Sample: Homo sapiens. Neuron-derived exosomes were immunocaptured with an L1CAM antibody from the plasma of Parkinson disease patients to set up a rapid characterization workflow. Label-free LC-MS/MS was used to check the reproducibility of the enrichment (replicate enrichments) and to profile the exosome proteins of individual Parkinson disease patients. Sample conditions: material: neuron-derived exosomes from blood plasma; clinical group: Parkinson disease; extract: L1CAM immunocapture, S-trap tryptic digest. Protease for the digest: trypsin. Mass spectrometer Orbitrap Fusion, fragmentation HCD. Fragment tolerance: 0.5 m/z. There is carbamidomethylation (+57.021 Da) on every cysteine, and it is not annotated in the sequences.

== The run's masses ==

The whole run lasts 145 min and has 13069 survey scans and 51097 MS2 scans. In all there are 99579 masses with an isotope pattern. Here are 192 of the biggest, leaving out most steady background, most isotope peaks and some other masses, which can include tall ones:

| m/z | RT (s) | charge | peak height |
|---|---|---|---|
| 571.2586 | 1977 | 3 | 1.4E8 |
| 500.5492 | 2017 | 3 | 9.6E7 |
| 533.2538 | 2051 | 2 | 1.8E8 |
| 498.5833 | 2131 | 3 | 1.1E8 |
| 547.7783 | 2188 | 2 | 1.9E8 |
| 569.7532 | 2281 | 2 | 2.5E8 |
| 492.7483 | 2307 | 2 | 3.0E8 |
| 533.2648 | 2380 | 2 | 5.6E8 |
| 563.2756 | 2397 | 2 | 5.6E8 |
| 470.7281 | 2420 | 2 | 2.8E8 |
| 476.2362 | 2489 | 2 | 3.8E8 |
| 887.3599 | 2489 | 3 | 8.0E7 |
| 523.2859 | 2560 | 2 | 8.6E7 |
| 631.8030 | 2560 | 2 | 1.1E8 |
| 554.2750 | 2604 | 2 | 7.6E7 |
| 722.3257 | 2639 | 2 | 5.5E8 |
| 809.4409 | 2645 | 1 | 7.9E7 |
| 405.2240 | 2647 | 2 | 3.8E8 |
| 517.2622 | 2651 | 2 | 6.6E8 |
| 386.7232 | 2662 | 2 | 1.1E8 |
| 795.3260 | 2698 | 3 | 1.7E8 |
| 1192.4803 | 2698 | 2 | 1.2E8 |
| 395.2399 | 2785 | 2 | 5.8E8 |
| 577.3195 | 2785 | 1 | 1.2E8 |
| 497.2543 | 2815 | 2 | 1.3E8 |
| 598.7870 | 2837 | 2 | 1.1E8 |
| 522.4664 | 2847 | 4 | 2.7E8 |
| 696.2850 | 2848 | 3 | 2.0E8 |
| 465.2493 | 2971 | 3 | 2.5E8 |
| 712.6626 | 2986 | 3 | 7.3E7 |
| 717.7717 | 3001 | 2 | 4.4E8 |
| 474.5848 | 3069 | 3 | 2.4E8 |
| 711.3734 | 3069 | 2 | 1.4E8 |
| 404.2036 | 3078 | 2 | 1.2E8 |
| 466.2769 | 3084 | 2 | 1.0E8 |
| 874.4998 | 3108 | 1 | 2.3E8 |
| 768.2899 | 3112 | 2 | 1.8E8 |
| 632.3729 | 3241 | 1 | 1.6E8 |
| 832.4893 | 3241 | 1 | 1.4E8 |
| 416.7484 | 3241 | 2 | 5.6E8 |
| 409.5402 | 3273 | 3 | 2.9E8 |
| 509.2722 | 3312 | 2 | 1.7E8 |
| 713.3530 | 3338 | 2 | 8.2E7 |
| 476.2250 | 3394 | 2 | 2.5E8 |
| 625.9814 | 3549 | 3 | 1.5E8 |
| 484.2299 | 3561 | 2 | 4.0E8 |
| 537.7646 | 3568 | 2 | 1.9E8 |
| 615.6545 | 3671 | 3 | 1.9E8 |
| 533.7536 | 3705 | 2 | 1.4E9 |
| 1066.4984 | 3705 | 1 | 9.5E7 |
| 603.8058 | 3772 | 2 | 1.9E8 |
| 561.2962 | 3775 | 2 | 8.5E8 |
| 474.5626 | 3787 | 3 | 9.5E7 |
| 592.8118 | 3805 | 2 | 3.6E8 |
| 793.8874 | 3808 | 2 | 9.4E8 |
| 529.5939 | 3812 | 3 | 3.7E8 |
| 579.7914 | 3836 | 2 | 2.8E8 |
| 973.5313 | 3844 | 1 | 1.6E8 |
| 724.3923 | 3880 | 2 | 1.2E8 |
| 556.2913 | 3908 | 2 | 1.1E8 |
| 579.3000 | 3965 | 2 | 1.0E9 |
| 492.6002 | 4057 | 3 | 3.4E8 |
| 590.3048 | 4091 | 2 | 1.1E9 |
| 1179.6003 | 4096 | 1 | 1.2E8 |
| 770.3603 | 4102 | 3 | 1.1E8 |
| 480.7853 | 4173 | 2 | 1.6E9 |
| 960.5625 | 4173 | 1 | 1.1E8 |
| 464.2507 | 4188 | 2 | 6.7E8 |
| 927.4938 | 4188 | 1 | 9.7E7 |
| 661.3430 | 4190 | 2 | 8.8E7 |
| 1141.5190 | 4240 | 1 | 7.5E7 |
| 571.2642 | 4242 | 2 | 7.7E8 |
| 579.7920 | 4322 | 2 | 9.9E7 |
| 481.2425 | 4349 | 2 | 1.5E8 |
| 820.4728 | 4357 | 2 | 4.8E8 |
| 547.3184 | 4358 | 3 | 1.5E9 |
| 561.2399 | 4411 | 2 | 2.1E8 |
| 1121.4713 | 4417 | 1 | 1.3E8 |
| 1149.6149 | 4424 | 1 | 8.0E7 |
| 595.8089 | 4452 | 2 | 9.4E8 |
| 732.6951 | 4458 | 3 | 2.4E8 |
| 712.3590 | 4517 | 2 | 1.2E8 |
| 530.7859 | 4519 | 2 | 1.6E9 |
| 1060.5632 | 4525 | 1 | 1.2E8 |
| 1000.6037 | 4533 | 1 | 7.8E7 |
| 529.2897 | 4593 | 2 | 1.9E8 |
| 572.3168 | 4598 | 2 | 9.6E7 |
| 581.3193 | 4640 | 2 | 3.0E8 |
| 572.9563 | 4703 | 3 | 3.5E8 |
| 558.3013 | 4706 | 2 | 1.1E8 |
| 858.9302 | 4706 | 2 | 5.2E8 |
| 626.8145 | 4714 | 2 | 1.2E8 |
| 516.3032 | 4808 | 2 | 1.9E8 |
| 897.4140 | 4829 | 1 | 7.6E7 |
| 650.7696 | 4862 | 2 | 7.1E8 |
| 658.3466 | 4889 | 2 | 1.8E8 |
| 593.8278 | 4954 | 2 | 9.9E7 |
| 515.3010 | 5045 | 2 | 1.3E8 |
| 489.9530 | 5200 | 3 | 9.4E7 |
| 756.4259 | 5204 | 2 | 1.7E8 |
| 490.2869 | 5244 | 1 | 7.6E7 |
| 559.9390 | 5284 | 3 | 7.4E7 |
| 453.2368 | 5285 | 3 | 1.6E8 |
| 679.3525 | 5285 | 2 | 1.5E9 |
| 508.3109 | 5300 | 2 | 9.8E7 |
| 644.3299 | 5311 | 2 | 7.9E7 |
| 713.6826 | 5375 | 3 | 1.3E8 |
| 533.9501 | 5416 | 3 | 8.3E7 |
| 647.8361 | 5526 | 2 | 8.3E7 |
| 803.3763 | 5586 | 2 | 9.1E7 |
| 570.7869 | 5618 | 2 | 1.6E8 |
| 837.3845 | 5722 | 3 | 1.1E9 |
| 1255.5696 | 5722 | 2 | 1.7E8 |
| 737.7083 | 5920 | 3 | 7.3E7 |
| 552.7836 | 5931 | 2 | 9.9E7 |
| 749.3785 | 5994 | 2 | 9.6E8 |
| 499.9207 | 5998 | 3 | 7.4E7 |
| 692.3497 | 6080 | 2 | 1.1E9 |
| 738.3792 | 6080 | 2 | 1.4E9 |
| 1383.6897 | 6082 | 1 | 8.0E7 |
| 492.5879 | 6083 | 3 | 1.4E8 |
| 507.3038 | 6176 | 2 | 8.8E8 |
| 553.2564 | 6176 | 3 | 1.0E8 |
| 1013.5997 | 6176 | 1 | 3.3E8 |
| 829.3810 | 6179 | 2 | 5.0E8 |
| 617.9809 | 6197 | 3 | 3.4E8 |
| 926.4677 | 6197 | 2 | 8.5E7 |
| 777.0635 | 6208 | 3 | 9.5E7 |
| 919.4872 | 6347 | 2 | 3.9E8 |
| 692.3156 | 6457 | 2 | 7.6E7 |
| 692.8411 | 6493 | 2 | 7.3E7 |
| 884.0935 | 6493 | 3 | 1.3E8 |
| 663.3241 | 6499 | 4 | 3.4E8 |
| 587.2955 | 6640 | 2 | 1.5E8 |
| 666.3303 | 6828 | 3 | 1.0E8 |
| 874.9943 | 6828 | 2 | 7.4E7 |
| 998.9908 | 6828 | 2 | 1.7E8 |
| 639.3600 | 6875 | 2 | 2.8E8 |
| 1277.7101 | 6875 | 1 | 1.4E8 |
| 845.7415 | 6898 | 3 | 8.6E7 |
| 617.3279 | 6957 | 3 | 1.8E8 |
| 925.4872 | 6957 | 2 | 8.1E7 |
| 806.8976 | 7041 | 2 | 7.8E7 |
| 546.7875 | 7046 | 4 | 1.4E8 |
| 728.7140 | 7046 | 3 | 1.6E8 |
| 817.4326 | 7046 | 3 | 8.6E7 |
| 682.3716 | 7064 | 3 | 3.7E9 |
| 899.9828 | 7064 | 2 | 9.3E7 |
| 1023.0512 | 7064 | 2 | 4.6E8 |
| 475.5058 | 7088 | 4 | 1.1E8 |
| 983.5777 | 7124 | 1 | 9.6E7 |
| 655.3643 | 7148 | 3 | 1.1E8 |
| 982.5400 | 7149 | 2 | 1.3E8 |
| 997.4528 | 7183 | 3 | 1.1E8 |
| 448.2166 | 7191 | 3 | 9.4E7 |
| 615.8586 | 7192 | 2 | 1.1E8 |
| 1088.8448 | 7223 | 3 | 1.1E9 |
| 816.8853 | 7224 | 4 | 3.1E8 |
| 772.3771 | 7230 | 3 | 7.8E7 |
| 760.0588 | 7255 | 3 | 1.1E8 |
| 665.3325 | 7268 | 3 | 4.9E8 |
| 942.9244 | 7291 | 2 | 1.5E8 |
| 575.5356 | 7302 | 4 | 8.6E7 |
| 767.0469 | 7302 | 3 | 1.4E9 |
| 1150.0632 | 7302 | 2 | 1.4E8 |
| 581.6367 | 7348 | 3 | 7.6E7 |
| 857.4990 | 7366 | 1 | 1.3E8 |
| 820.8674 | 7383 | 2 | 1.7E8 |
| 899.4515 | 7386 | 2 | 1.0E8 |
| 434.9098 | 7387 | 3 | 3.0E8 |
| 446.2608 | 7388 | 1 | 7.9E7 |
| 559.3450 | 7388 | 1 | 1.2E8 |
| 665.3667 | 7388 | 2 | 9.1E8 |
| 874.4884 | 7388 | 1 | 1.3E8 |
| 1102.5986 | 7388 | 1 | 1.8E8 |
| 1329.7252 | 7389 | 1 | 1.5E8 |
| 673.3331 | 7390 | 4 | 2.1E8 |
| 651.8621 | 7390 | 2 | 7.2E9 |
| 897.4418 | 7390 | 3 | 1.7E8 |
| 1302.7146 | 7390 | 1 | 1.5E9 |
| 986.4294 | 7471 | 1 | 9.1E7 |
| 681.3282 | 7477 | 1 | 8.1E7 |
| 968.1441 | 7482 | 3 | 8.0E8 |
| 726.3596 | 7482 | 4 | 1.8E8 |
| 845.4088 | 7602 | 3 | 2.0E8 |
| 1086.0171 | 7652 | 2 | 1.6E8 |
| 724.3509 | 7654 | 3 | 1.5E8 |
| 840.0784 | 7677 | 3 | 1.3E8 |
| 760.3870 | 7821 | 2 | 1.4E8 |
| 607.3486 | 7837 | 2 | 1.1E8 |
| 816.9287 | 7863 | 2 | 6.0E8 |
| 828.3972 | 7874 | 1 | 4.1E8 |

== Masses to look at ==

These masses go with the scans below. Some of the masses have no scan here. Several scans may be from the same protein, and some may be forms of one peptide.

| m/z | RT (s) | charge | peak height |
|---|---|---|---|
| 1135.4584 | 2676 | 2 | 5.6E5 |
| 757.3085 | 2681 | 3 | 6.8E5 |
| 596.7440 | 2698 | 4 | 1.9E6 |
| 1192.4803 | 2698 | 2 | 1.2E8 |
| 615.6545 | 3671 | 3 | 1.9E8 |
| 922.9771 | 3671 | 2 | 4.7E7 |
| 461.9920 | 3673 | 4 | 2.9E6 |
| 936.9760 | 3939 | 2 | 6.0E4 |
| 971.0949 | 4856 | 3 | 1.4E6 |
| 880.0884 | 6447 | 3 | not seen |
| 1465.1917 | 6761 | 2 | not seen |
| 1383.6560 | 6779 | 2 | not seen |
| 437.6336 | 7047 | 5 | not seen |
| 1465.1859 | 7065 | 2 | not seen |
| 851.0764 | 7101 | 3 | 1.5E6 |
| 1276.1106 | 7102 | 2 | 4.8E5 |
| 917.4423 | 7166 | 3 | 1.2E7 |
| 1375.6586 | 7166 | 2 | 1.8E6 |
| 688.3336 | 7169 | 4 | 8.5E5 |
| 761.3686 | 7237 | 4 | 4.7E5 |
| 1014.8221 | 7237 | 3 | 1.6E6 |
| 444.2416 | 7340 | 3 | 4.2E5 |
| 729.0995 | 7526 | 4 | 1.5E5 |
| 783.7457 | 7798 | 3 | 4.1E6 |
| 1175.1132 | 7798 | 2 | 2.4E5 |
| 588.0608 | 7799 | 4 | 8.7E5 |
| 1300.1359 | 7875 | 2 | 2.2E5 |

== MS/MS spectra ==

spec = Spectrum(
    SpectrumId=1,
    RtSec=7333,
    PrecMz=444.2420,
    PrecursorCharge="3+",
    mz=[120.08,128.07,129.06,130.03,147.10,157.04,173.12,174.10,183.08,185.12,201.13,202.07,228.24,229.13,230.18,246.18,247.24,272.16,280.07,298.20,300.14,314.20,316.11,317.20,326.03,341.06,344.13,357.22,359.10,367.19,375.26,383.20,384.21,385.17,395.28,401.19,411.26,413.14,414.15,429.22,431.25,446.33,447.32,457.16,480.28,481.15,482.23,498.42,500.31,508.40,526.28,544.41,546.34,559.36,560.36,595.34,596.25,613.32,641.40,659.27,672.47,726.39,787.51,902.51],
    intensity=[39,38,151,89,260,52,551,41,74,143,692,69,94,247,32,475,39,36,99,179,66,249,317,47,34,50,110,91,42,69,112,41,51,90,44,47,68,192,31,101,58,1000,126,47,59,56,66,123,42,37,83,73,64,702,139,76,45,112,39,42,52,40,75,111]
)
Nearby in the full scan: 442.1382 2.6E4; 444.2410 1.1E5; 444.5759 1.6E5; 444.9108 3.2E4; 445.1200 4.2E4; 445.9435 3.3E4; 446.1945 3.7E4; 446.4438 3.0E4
Peak assignments:
147.10 y1 +K
246.18 y2 +V
375.26 y3 +E
446.33 y4 +A
559.36 y5 +I
672.47 y6 +I
787.51 y7 +S[Formyl]
902.51 y8 +D
508.40 y9^2 +L
201.13 b2 +SL
316.11 b3 +D
429.22 b4 +L
544.41 b5 +D
659.27 b6 +S[Formyl]
129.06 y1-H2O
228.24 y2-H2O
229.13 y2-NH3
357.22 y3-H2O
613.32 y11-H2O^2
183.08 b2-H2O
298.20 b3-H2O
411.26 b4-H2O
526.28 b5-H2O
173.12 a2
401.19 a4
447.32 y4 M+1
560.36 y5 M+1
Matches:
1) SLDLDS[Formyl]IIAEVK (strong)

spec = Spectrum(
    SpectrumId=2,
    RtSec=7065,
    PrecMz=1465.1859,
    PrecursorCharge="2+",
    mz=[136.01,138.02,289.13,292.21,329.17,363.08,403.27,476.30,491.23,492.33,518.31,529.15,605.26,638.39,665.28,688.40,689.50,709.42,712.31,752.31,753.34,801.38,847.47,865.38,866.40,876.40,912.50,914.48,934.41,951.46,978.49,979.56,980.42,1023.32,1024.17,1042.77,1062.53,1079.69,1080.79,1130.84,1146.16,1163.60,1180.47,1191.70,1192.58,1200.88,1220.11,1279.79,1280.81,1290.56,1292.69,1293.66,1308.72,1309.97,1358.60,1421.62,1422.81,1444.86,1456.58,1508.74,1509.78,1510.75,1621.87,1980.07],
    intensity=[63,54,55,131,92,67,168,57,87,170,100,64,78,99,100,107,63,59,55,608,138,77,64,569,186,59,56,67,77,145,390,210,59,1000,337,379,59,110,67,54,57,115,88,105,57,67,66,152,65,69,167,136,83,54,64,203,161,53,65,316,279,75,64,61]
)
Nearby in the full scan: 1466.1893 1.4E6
Peak assignments:
289.13 y2 +NR
403.27 y3 +N
518.31 y4 +D
665.28 y5 +M[Oxidation]
752.31 y6 +S
865.38 y7 +L
978.49 y8 +I
1191.70 y10 +NV
1292.69 y11 +T
1508.74 y13 +SE
1621.87 y14 +I
292.21 b2 +YQ
363.08 b3 +A
492.33 b4 +E
605.26 b5 +L
951.46 b8 +SQM
1079.69 b9 +Q
1180.47 b10 +T
1308.72 b11 +Q
847.47 y7-H2O
934.41 b8-NH3
1062.53 b9-NH3
1290.56 b11-H2O
1421.62 y12 or b12
753.34 y6 M+1
866.40 y7 M+1
979.56 y8 M+1
1080.79 b9 M+1
1192.58 y10 M+1
1293.66 y11 M+1
1509.78 y13 M+1
Matches:
1) YQAELSQMQTQISETNVILSM[Oxidation]DNNR (very strong)

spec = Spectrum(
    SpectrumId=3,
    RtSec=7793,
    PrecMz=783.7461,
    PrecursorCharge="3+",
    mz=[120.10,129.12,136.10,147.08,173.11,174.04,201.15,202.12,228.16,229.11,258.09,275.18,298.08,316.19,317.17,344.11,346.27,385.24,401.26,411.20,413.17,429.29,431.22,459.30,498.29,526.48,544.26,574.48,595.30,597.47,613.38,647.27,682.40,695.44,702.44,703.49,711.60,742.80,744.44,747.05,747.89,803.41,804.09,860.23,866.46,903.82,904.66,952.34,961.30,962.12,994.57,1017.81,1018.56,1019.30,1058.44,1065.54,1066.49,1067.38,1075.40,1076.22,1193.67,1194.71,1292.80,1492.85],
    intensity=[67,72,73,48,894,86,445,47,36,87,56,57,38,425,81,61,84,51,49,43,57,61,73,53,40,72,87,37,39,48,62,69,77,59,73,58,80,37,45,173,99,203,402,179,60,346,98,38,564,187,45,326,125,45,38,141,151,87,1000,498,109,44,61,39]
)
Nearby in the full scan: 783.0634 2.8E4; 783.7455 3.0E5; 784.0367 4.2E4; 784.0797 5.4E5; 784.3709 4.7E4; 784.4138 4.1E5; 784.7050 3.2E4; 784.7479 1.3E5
Relative to scan 1, this peptide measures about 1018.51 Da heavier. Shared peaks include scan 1's b2, b3, b4, b5 and y1. Shifted by that mass, divided by the ion's charge: that scan's y9^2 to 1017.81 (y18^2 here).
Peak assignments:
147.08 y1 +K
275.18 y2 +Q
346.27 y3 +A
459.30 y4 +I
574.48 y5 +D
866.46 y7 +YE
994.57 y8 +Q
1065.54 y9 +A
1193.67 y10 +K
597.47 y10^2
1292.80 y11 +V
711.60 y12^2 +E
1492.85 y13 +A
747.05 y13^2
803.41 y14^2 +I
860.23 y15^2 +I
903.82 y16^2 +S
961.30 y17^2 +D
1017.81 y18^2 +L
1075.40 y19^2 +D
201.15 b2 +SL
316.19 b3 +D
429.29 b4 +L
544.26 b5 +D
744.44 b7 +SI
129.12 y1-H2O
258.09 y2-NH3
702.44 y12-H2O^2
298.08 b3-H2O
411.20 b4-H2O
613.38 b6-H2O
173.11 a2
401.26 a4
1066.49 y19-NH3^2 or y19-H2O^2
136.10 immonium Y
1194.71 y10 M+1
Matches:
1) SLDLDSIIAEVKAQYEDIAQK (very strong)

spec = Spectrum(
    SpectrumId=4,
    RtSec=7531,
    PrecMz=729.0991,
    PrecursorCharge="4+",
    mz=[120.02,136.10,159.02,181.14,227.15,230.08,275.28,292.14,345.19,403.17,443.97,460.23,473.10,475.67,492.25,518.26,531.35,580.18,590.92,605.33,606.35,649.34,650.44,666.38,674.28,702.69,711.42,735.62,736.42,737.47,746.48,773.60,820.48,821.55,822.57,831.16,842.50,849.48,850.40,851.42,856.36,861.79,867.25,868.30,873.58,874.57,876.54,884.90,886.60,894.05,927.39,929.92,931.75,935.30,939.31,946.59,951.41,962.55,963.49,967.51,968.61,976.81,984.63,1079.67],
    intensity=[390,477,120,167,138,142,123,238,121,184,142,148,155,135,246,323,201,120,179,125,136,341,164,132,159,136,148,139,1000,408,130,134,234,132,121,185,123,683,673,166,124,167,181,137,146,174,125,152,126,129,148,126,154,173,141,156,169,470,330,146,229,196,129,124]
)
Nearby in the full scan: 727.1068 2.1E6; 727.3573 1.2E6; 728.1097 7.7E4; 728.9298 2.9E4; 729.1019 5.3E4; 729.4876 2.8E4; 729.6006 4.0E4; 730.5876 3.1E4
Relative to scan 2, the neutral mass is about 15.99 Da lighter. The peaks in common include that scan's b2, b4, b5, b8, b9, y3 and y4. Moved by the same mass: scan 2's y5 to 649.34, y6 to 736.42, y7 to 849.48, y8 to 962.55.
Peak assignments:
403.17 y3 +NNR
518.26 y4 +D
649.34 y5 +M
736.42 y6 +S
849.48 y7 +L
962.55 y8 +I
292.14 b2 +YQ
492.25 b4 +AE
605.33 b5 +L
820.48 b7 +SQ
951.41 b8 +M
1079.67 b9 +Q
711.42 b12^2 +TQI
976.81 b17^2
345.19 b3-H2O
967.51 b17-H2O^2
136.10 immonium Y
650.44 y5 M+1
737.47 y6 M+1
821.55 b7 M+1
963.49 y8 M+1
Matches:
1) YQAELSQMQTQISETNVILSMDNNR (very strong)

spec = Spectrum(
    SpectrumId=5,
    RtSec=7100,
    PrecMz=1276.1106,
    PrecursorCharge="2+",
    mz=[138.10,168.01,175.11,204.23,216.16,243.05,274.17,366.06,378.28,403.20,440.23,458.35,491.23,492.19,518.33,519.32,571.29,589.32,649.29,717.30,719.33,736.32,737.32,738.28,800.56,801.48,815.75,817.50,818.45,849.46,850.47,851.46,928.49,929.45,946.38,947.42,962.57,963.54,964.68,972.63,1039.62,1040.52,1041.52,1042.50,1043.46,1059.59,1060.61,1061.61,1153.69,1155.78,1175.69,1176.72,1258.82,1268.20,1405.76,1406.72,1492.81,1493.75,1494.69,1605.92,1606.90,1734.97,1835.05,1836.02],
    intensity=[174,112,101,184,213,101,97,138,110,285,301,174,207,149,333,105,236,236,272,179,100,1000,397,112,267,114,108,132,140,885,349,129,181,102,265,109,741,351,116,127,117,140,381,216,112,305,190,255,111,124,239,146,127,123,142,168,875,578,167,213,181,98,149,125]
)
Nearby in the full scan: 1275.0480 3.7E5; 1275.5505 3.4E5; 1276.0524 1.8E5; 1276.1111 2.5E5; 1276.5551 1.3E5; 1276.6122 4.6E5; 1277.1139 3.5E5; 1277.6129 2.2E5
Relative to scan 4, the neutral mass is about 362.16 Da lighter. The peaks in common include scan 4's y3, y4, y5, y6, y7 and y8. Shifted by that mass: scan 4's b5 to 243.05 (b2 here), b7 to 458.35 (b4 here), b8 to 589.32 (b5 here), b9 to 717.30 (b6 here).
Peak assignments:
175.11 y1 +R
403.20 y3 +NN
518.33 y4 +D
649.29 y5 +M
736.32 y6 +S
849.46 y7 +L
962.57 y8 +I
1061.61 y9 +V
1175.69 y10 +N
1405.76 y12 +ET
1492.81 y13 +S
1605.92 y14 +I
1835.05 y16 +TQ
243.05 b2 +EL
458.35 b4 +SQ
589.32 b5 +M
717.30 b6 +Q
818.45 b7 +T
946.38 b8 +Q
1059.59 b9 +I
719.33 y6-NH3
440.23 b4-H2O
571.29 b5-H2O
800.56 b7-H2O
928.49 b8-H2O
1041.52 b9-H2O
519.32 y4 M+1
737.32 y6 M+1
850.47 y7 M+1
947.42 b8 M+1
963.54 y8 M+1
1060.61 b9 M+1
1176.72 y10 M+1
1493.75 y13 M+1
1606.90 y14 M+1
1836.02 y16 M+1
Matches:
1) ELSQMQTQISETNVILSMDNNR (very strong)

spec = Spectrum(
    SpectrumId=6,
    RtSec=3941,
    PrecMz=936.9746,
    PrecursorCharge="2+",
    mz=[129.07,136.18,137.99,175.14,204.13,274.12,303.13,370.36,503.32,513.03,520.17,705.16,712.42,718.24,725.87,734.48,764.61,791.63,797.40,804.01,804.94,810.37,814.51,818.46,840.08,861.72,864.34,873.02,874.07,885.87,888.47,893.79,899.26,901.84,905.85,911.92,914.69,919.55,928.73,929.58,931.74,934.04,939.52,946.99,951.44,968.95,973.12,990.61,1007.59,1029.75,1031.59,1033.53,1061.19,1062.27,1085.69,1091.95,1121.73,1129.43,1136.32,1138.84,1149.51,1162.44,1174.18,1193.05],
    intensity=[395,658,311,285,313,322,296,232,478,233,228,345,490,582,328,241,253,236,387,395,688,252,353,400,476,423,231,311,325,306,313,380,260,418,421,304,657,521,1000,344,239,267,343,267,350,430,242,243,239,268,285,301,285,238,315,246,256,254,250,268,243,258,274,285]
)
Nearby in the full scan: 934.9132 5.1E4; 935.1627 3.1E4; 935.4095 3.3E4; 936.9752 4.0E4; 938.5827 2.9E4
Peak assignments:
175.14 y1 +R
303.13 y2 +Q
503.32 y4 +AE
705.16 y6 +SD
818.46 y7 +I
1033.53 y9 +QS
873.02 y15^2
370.36 b3 +KQI
712.42 b6 +S[Formyl]NL
Matches:
1) KQIS[Formyl]NLQQSISDAEQR (strong)

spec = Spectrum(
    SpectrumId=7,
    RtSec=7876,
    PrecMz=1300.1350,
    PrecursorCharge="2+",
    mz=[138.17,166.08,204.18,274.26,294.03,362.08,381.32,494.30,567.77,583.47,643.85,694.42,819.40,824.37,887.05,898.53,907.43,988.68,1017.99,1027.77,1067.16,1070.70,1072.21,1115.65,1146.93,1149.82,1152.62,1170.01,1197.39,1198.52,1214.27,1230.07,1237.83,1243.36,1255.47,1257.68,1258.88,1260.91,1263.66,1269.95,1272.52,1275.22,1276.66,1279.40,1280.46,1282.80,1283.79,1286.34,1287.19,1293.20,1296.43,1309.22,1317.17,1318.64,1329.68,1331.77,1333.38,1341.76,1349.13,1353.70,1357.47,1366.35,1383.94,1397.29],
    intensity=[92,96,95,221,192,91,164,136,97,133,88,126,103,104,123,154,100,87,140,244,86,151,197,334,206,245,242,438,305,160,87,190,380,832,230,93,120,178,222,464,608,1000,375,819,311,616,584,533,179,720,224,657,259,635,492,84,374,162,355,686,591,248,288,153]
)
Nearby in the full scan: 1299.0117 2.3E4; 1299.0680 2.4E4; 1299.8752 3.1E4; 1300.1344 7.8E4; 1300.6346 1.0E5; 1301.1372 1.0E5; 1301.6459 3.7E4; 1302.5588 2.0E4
Peak assignments:
166.08 y1 +M[Oxidation]
381.32 y3 +SQ
494.30 y4 +L
694.42 y6 +AE
1170.01 y10
1383.94 y12 +LT
1329.68 b11
1152.62 y10-NH3
Matches:
1) LDNLQQEIDFLTALYQAELSQM[Oxidation] (weak)

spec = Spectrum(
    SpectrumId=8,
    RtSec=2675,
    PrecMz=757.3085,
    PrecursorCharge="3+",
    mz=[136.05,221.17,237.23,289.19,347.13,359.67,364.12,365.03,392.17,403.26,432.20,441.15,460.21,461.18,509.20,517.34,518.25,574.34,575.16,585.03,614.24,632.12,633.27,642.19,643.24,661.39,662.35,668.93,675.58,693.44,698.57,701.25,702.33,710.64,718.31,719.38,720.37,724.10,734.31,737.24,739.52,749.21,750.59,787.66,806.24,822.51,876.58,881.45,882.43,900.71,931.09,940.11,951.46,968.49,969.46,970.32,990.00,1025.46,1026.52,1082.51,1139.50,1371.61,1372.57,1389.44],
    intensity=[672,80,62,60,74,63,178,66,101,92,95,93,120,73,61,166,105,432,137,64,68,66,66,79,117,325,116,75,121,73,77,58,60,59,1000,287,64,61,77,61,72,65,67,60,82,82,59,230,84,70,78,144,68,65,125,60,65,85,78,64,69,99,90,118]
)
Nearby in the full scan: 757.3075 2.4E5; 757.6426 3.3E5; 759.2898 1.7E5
Peak assignments:
289.19 y3 +GGR
403.26 y5 +GG
460.21 y6 +G
517.34 y7 +G
574.34 y8 +G
661.39 y9 +S
718.31 y10 +G
359.67 y10^2
881.45 y11 +Y
441.15 y11^2
968.49 y12 +S
1025.46 y13 +G
1082.51 y14 +G
1139.50 y15 +G
724.10 y18^2 +YGS
940.11 y24^2
392.17 b5
737.24 b10
1389.44 b18
701.25 y10-NH3
951.46 y12-NH3
931.09 y24-H2O^2
969.46 b12-H2O
1371.61 b18-H2O
364.12 a5
432.20 b6-NH3 or y11-H2O^2
136.05 immonium Y
575.16 y8 M+1
662.35 y9 M+1
719.38 y10 M+1
882.43 y11 M+1
970.32 b12-H2O M+1
1372.57 b18-H2O M+1
Matches:
1) GGGGYGSGGSSYGSGGGSYGSGGGGGGGR (very strong)

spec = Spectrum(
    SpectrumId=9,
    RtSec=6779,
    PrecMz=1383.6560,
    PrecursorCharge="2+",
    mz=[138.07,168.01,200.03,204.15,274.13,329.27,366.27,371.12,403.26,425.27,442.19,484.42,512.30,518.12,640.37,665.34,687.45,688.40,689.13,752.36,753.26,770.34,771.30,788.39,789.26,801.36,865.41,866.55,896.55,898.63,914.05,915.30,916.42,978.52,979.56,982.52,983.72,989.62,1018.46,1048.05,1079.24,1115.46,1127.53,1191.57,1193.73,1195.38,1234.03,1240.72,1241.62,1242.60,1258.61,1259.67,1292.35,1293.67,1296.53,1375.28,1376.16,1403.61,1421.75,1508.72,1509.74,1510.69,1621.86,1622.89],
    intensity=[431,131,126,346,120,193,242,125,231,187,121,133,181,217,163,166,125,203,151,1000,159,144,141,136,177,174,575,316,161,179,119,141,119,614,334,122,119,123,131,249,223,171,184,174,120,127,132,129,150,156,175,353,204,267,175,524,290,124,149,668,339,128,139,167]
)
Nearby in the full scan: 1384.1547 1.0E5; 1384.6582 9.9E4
Relative to scan 2, the neutral mass is about 163.06 Da lighter. Recurring here: scan 2's y4, y5, y6, y7, y8, y10, y13 and y14. Shifted by that mass: scan 2's b3 to 200.03 (b2 here), b4 to 329.27 (b3 here), b5 to 442.19 (b4 here), b8 to 788.39 (b7 here), b9 to 916.42 (b8 here).
Peak assignments:
403.26 y3 +NNR
518.12 y4 +D
665.34 y5 +M[Oxidation]
752.36 y6 +S
865.41 y7 +L
978.52 y8 +I
1191.57 y10 +NV
1421.75 y12 +ET
1508.72 y13 +S
1621.86 y14 +I
200.03 b2 +QA
329.27 b3 +E
442.19 b4 +L
788.39 b7 +SQM
916.42 b8 +Q
1258.61 b11 +TQI
425.27 b4-NH3
512.30 b5-NH3
640.37 b6-NH3
770.34 b7-H2O
1127.53 b10-H2O
1240.72 b11-H2O
1241.62 b11-NH3
753.26 y6 M+1
866.55 y7 M+1
979.56 y8 M+1
1509.74 y13 M+1
1622.89 y14 M+1
Matches:
1) QAELSQMQTQISETNVILSM[Oxidation]DNNR (very strong)

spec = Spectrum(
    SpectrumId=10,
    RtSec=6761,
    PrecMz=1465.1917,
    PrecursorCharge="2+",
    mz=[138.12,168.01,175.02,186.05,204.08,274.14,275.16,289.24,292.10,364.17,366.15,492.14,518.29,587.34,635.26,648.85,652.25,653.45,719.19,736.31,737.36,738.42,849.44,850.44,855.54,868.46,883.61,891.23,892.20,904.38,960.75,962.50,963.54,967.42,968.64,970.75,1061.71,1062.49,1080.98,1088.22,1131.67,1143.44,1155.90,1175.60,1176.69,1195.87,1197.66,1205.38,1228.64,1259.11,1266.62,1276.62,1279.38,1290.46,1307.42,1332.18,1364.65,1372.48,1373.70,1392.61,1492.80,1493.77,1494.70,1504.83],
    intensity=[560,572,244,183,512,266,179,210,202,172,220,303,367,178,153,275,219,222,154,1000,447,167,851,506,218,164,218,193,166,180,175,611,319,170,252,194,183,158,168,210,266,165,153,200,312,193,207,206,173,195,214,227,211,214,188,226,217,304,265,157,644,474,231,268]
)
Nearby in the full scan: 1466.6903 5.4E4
The same precursor as scan 2, but 5 min earlier. A modification may sit on another residue here, which would move the fragments between the two sites. Recurring here: that scan's b2, b4, y2 and y4.
Peak assignments:
175.02 y1 +R
289.24 y2 +N
518.29 y4 +DN
736.31 y6 +SM
849.44 y7 +L
962.50 y8 +I
1175.60 y10 +NV
1276.62 y11 +T
1492.80 y13 +SE
292.10 b2 +YQ
492.14 b4 +AE
967.42 b8
719.19 y6-NH3
274.14 b2-H2O
587.34 b5-H2O
737.36 y6 M+1
850.44 y7 M+1
963.54 y8 M+1
1493.77 y13 M+1
Matches:
1) YQAELSQM[Oxidation]QTQISETNVILSMDNNR (very strong)

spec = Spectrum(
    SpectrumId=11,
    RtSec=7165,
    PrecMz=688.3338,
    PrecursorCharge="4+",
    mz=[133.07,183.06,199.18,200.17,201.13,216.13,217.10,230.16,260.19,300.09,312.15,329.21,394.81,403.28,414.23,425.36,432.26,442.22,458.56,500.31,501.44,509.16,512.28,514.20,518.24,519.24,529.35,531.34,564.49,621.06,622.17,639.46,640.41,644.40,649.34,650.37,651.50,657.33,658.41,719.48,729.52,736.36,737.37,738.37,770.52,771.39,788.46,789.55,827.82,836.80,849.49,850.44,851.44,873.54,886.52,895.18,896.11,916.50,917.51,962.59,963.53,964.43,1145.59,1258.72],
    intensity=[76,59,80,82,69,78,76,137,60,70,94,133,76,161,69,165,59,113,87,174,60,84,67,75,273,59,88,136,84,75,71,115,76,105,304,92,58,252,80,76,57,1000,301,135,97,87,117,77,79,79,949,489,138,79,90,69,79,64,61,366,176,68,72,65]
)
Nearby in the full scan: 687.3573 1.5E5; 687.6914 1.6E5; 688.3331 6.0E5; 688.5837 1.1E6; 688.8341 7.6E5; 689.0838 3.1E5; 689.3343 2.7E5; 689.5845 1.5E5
Relative to scan 9, the neutral mass is about 15.99 Da lighter. The peaks in common include scan 9's b2, b3, b4, b7, b8, y3 and y4. Shifted by that mass: scan 9's y5 to 649.34, y6 to 736.36, y7 to 849.49, y8 to 962.59.
Peak assignments:
403.28 y3 +NNR
518.24 y4 +D
649.34 y5 +M
736.36 y6 +S
849.49 y7 +L
962.59 y8 +I
531.34 y9^2 +V
200.17 b2 +QA
329.21 b3 +E
442.22 b4 +L
529.35 b5 +S
657.33 b6 +Q
788.46 b7 +M
916.50 b8 +Q
1145.59 b10 +TQ
895.18 b16^2
500.31 y4-H2O
183.06 b2-NH3
312.15 b3-NH3
512.28 b5-NH3
425.36 y7^2 or b4-NH3
501.44 y4-H2O M+1
519.24 y4 M+1
650.37 y5 M+1
658.41 b6 M+1
737.37 y6 M+1
789.55 b7 M+1
850.44 y7 M+1
963.53 y8 M+1
Matches:
1) QAELSQMQTQISETNVILSMDNNR (very strong)

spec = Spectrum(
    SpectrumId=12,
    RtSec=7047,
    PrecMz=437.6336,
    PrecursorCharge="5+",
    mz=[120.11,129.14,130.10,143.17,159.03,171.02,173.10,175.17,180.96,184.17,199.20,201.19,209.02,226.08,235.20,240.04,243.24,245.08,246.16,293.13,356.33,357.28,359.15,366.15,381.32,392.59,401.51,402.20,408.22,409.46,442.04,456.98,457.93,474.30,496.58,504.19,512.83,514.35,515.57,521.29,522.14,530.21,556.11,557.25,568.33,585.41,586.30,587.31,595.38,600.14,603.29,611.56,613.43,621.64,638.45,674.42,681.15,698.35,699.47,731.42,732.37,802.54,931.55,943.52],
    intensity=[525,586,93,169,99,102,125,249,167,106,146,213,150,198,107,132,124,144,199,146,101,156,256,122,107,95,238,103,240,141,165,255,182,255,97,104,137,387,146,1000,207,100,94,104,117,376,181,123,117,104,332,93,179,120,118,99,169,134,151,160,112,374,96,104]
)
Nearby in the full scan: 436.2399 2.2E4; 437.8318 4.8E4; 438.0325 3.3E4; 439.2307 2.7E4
Peak assignments:
175.17 y1 +R
246.16 y2 +A
359.15 y3 +L
474.30 y4 +D
603.29 y5 +E
731.42 y6 +K
802.54 y7 +A
243.24 b2 +NK
356.33 b3 +L
585.41 b5 +ND
698.35 b6 +L
568.33 b5-NH3
Matches:
1) NKLNDLEDALQQAKEDLAR (strong)

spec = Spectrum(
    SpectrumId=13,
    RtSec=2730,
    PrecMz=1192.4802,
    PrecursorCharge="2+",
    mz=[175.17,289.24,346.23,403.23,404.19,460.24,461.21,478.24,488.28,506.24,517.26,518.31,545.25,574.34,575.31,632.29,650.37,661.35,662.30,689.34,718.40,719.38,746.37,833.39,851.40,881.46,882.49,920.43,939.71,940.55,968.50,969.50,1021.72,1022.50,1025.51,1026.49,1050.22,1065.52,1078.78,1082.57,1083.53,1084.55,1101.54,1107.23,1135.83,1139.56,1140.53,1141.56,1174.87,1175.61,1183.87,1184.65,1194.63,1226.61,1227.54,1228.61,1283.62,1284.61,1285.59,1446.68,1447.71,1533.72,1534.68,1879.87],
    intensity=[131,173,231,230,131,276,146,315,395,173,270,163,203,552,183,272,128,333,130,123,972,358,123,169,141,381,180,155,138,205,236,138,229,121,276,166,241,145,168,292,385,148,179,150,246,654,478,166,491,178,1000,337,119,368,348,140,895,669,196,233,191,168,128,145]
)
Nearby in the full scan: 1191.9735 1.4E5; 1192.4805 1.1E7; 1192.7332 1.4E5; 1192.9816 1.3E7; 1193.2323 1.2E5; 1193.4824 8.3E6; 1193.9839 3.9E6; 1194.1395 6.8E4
Compared with scan 8, this peptide measures about 114.04 Da heavier. Recurring here: scan 8's y8, y9, y10, y11, y12, y13, y14 and y15. Shifted by that mass: that scan's b5 to 506.24 (b7 here), b10 to 851.40 (b12 here).
Peak assignments:
175.17 y1 +R
289.24 y3 +GG
346.23 y4 +G
403.23 y5 +G
460.24 y6 +G
517.26 y7 +G
574.34 y8 +G
661.35 y9 +S
718.40 y10 +G
881.46 y11 +Y
968.50 y12 +S
1025.51 y13 +G
1082.57 y14 +G
1139.56 y15 +G
1226.61 y16 +S
1283.62 y17 +G
1446.68 y18 +Y
1533.72 y19 +S
1021.72 y25^2
1050.22 y26^2 +G
1078.78 y27^2 +G
1107.23 y28^2 +G
1135.83 y29^2 +G
506.24 b7
650.37 b9 +GS
851.40 b12 +GGS
1101.54 b14 +SY
1065.52 y14-NH3
488.28 b7-H2O
545.25 b8-H2O
632.29 b9-H2O
689.34 b10-H2O
746.37 b11-H2O
833.39 b12-H2O
920.43 b13-H2O
1083.53 b14-H2O
478.24 a7
1183.87 precursor-H2O^2
575.31 y8 M+1
662.30 y9 M+1
719.38 y10 M+1
882.49 y11 M+1
969.50 y12 M+1
1026.49 y13 M+1
1084.55 b14-H2O M+1
1140.53 y15 M+1
1227.54 y16 M+1
1284.61 y17 M+1
1447.71 y18 M+1
1534.68 y19 M+1
Matches:
1) GGGGGGYGSGGSSYGSGGGSYGSGGGGGGGR (very strong)

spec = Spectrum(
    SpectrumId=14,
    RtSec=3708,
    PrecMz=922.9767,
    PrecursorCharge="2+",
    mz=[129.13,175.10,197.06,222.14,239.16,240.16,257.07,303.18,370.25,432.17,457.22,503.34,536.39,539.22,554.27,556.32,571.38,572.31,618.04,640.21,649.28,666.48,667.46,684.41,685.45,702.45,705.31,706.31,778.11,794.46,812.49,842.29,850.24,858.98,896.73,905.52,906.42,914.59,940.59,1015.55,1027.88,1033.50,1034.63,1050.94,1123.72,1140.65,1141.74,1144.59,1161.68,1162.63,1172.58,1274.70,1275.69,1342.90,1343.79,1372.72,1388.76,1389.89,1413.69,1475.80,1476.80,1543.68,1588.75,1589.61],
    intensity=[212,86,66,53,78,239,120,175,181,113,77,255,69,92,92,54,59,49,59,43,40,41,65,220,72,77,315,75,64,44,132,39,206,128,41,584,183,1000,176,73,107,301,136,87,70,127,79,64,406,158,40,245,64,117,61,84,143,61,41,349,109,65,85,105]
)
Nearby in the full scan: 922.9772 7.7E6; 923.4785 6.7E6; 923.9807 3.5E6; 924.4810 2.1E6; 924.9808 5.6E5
Compared with scan 6, this peptide measures about 28.00 Da lighter. The peaks in common include scan 6's b3, y1, y2, y4, y6 and y9. Moved by the same mass, divided by the ion's charge: scan 6's b6 to 684.41, y15^2 to 858.98.
Peak assignments:
175.10 y1 +R
303.18 y2 +Q
432.17 y3 +E
503.34 y4 +A
705.31 y6 +SD
905.52 y8 +SI
1033.50 y9 +Q
1161.68 y10 +Q
1274.70 y11 +L
1388.76 y12 +N
1475.80 y13 +S
1588.75 y14 +I
858.98 y15^2 +Q
257.07 b2 +KQ
370.25 b3 +I
457.22 b4 +S
571.38 b5 +N
684.41 b6 +L
812.49 b7 +Q
940.59 b8 +Q
1140.65 b10 +SI
1342.90 b12 +SD
1413.69 b13 +A
1015.55 y9-H2O
1144.59 y10-NH3
239.16 b2-H2O
240.16 b2-NH3
554.27 b5-NH3
666.48 b6-H2O
667.46 b6-NH3
794.46 b7-H2O
1123.72 b10-NH3
685.45 b6 M+1
706.31 y6 M+1
906.42 y8 M+1
1034.63 y9 M+1
1141.74 b10 M+1
1162.63 y10 M+1
1275.69 y11 M+1
1343.79 b12 M+1
1389.89 y12 M+1
1476.80 y13 M+1
1589.61 y14 M+1
Matches:
1) KQISNLQQSISDAEQR (very strong)

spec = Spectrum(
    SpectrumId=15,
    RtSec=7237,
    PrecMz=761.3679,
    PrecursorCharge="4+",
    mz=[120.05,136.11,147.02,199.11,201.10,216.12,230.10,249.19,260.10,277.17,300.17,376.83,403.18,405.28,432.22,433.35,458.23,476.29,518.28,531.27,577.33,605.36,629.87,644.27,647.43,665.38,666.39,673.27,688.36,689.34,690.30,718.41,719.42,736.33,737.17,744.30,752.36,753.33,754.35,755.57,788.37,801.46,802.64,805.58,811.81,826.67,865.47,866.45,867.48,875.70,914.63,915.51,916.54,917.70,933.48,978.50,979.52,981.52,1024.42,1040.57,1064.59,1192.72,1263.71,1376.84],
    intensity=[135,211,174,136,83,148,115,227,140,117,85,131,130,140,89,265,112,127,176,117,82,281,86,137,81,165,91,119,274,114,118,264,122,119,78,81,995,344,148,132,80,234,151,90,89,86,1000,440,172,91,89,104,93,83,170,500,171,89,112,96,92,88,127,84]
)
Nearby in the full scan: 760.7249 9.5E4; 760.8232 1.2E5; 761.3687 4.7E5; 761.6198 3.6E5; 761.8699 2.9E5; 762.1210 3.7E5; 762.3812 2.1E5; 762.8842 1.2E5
Compared with scan 10, this peptide measures about 113.07 Da heavier. Recurring here: that scan's y4. Shifted by that mass: scan 10's b2 to 405.28 (b3 here), b4 to 605.36 (b5 here).
Peak assignments:
403.18 y3 +NNR
518.28 y4 +D
665.38 y5 +M[Oxidation]
752.36 y6 +S
376.83 y6^2
865.47 y7 +L
433.35 y7^2
978.50 y8 +I
875.70 y15^2
277.17 b2 +LY
405.28 b3 +Q
476.29 b4 +A
605.36 b5 +E
718.41 b6 +L
805.58 b7 +S
933.48 b8 +Q
1064.59 b9 +M
1192.72 b10 +Q
788.37 b7-NH3
915.51 b8-H2O
249.19 a2
577.33 a5
811.81 y14^2 or b14^2
136.11 immonium Y
666.39 y5 M+1
719.42 b6 M+1
753.33 y6 M+1
866.45 y7 M+1
979.52 y8 M+1
Matches:
1) LYQAELSQMQTQISETNVILSM[Oxidation]DNNR (very strong)

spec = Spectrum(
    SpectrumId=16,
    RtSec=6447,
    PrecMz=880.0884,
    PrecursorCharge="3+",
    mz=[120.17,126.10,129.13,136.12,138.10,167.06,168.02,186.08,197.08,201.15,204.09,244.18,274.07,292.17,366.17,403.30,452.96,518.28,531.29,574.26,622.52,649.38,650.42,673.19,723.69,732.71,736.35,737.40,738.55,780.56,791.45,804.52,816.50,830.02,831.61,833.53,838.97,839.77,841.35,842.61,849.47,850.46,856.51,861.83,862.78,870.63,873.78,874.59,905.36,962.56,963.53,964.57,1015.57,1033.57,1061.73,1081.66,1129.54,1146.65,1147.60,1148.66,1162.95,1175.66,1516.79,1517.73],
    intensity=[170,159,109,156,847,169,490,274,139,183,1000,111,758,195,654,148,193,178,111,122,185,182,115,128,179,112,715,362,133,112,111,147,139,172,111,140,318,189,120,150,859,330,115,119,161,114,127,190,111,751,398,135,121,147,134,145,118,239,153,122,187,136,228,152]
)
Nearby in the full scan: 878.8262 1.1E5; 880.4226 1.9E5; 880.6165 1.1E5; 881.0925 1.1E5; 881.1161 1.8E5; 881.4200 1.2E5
Relative to scan 9, this peptide measures about 128.05 Da lighter. Recurring here: that scan's y3 and y4. Moved by the same mass: that scan's b3 to 201.15 (b2 here).
Peak assignments:
403.30 y3 +NNR
518.28 y4 +D
649.38 y5 +M
736.35 y6 +S
849.47 y7 +L
962.56 y8 +I
1175.66 y10 +NV
201.15 b2 +AE
804.52 b7
905.36 b8 +T
1033.57 b9 +Q
1146.65 b10 +I
732.71 b13^2 +SET
838.97 b15^2 +NV
1015.57 b9-H2O
1129.54 b10-NH3
780.56 b14-H2O^2
830.02 b15-H2O^2
737.40 y6 M+1
850.46 y7 M+1
963.53 y8 M+1
1147.60 b10 M+1
Matches:
1) AELSQM[Oxidation]QTQISETNVILSMDNNR (very strong)

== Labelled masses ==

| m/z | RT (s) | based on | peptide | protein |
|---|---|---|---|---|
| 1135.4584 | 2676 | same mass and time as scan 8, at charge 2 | GGGGYGSGGSSYGSGGGSYGSGGGGGGGR | KRT1 (or a close relative), a contaminant |
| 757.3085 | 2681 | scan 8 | GGGGYGSGGSSYGSGGGSYGSGGGGGGGR | KRT1 (or a close relative), a contaminant |
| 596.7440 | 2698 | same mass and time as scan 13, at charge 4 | GGGGGGYGSGGSSYGSGGGSYGSGGGGGGGR | KRT1 (or a close relative), a contaminant |
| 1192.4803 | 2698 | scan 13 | GGGGGGYGSGGSSYGSGGGSYGSGGGGGGGR | KRT1 (or a close relative), a contaminant |
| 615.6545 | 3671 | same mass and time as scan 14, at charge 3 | KQISNLQQSISDAEQR | KRT1 (or a close relative), a contaminant |
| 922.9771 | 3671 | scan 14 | KQISNLQQSISDAEQR | KRT1 (or a close relative), a contaminant |
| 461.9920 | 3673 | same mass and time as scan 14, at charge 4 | KQISNLQQSISDAEQR | KRT1 (or a close relative), a contaminant |
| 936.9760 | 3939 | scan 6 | KQIS[Formyl]NLQQSISDAEQR | KRT1 (or a close relative), a contaminant |
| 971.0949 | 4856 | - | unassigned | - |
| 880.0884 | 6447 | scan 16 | AELSQM[Oxidation]QTQISETNVILSMDNNR | KRT1 (or a close relative), a contaminant |
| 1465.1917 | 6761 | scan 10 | YQAELSQM[Oxidation]QTQISETNVILSMDNNR | KRT1 (or a close relative), a contaminant |
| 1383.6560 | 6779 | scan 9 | QAELSQMQTQISETNVILSM[Oxidation]DNNR | KRT1 (or a close relative), a contaminant |
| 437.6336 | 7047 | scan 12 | NKLNDLEDALQQAKEDLAR | KRT1 (or a close relative), a contaminant |
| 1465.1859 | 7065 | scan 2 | YQAELSQMQTQISETNVILSM[Oxidation]DNNR | KRT1 (or a close relative), a contaminant |
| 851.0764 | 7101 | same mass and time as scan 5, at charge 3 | ELSQMQTQISETNVILSMDNNR | KRT1 (or a close relative), a contaminant |
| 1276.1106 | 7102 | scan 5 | ELSQMQTQISETNVILSMDNNR | KRT1 (or a close relative), a contaminant |
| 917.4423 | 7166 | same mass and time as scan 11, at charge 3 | QAELSQMQTQISETNVILSMDNNR | KRT1 (or a close relative), a contaminant |
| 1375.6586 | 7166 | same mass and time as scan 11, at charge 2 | QAELSQMQTQISETNVILSMDNNR | KRT1 (or a close relative), a contaminant |
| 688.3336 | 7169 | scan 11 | QAELSQMQTQISETNVILSMDNNR | KRT1 (or a close relative), a contaminant |
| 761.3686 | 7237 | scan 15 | LYQAELSQMQTQISETNVILSM[Oxidation]DNNR | KRT1 (or a close relative), a contaminant |
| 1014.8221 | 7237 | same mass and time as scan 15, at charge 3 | LYQAELSQMQTQISETNVILSM[Oxidation]DNNR | KRT1 (or a close relative), a contaminant |
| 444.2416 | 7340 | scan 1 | SLDLDS[Formyl]IIAEVK | KRT1 (or a close relative), a contaminant |
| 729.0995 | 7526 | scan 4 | YQAELSQMQTQISETNVILSMDNNR | KRT1 (or a close relative), a contaminant |
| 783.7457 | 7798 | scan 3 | SLDLDSIIAEVKAQYEDIAQK | KRT1 (or a close relative), a contaminant |
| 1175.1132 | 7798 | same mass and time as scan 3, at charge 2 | SLDLDSIIAEVKAQYEDIAQK | KRT1 (or a close relative), a contaminant |
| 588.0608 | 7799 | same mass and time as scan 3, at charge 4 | SLDLDSIIAEVKAQYEDIAQK | KRT1 (or a close relative), a contaminant |
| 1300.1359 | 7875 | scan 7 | LDNLQQEIDFLTALYQAELSQM[Oxidation] (only a guess) | KRT1 (or a close relative), a contaminant, if the peptide is right |

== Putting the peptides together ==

- Scans 1, 2, 3, 4, 5, 6, 8, 9, 10, 11, 12, 13, 14, 15 and 16: 11 peptides of Keratin, type II cytoskeletal 1 (KRT1, P04264), a common contaminant. These scans cover residues 318-364, 417-432, 442-460 and 519-549 of its 644 residues. Scan 7 may belong here too.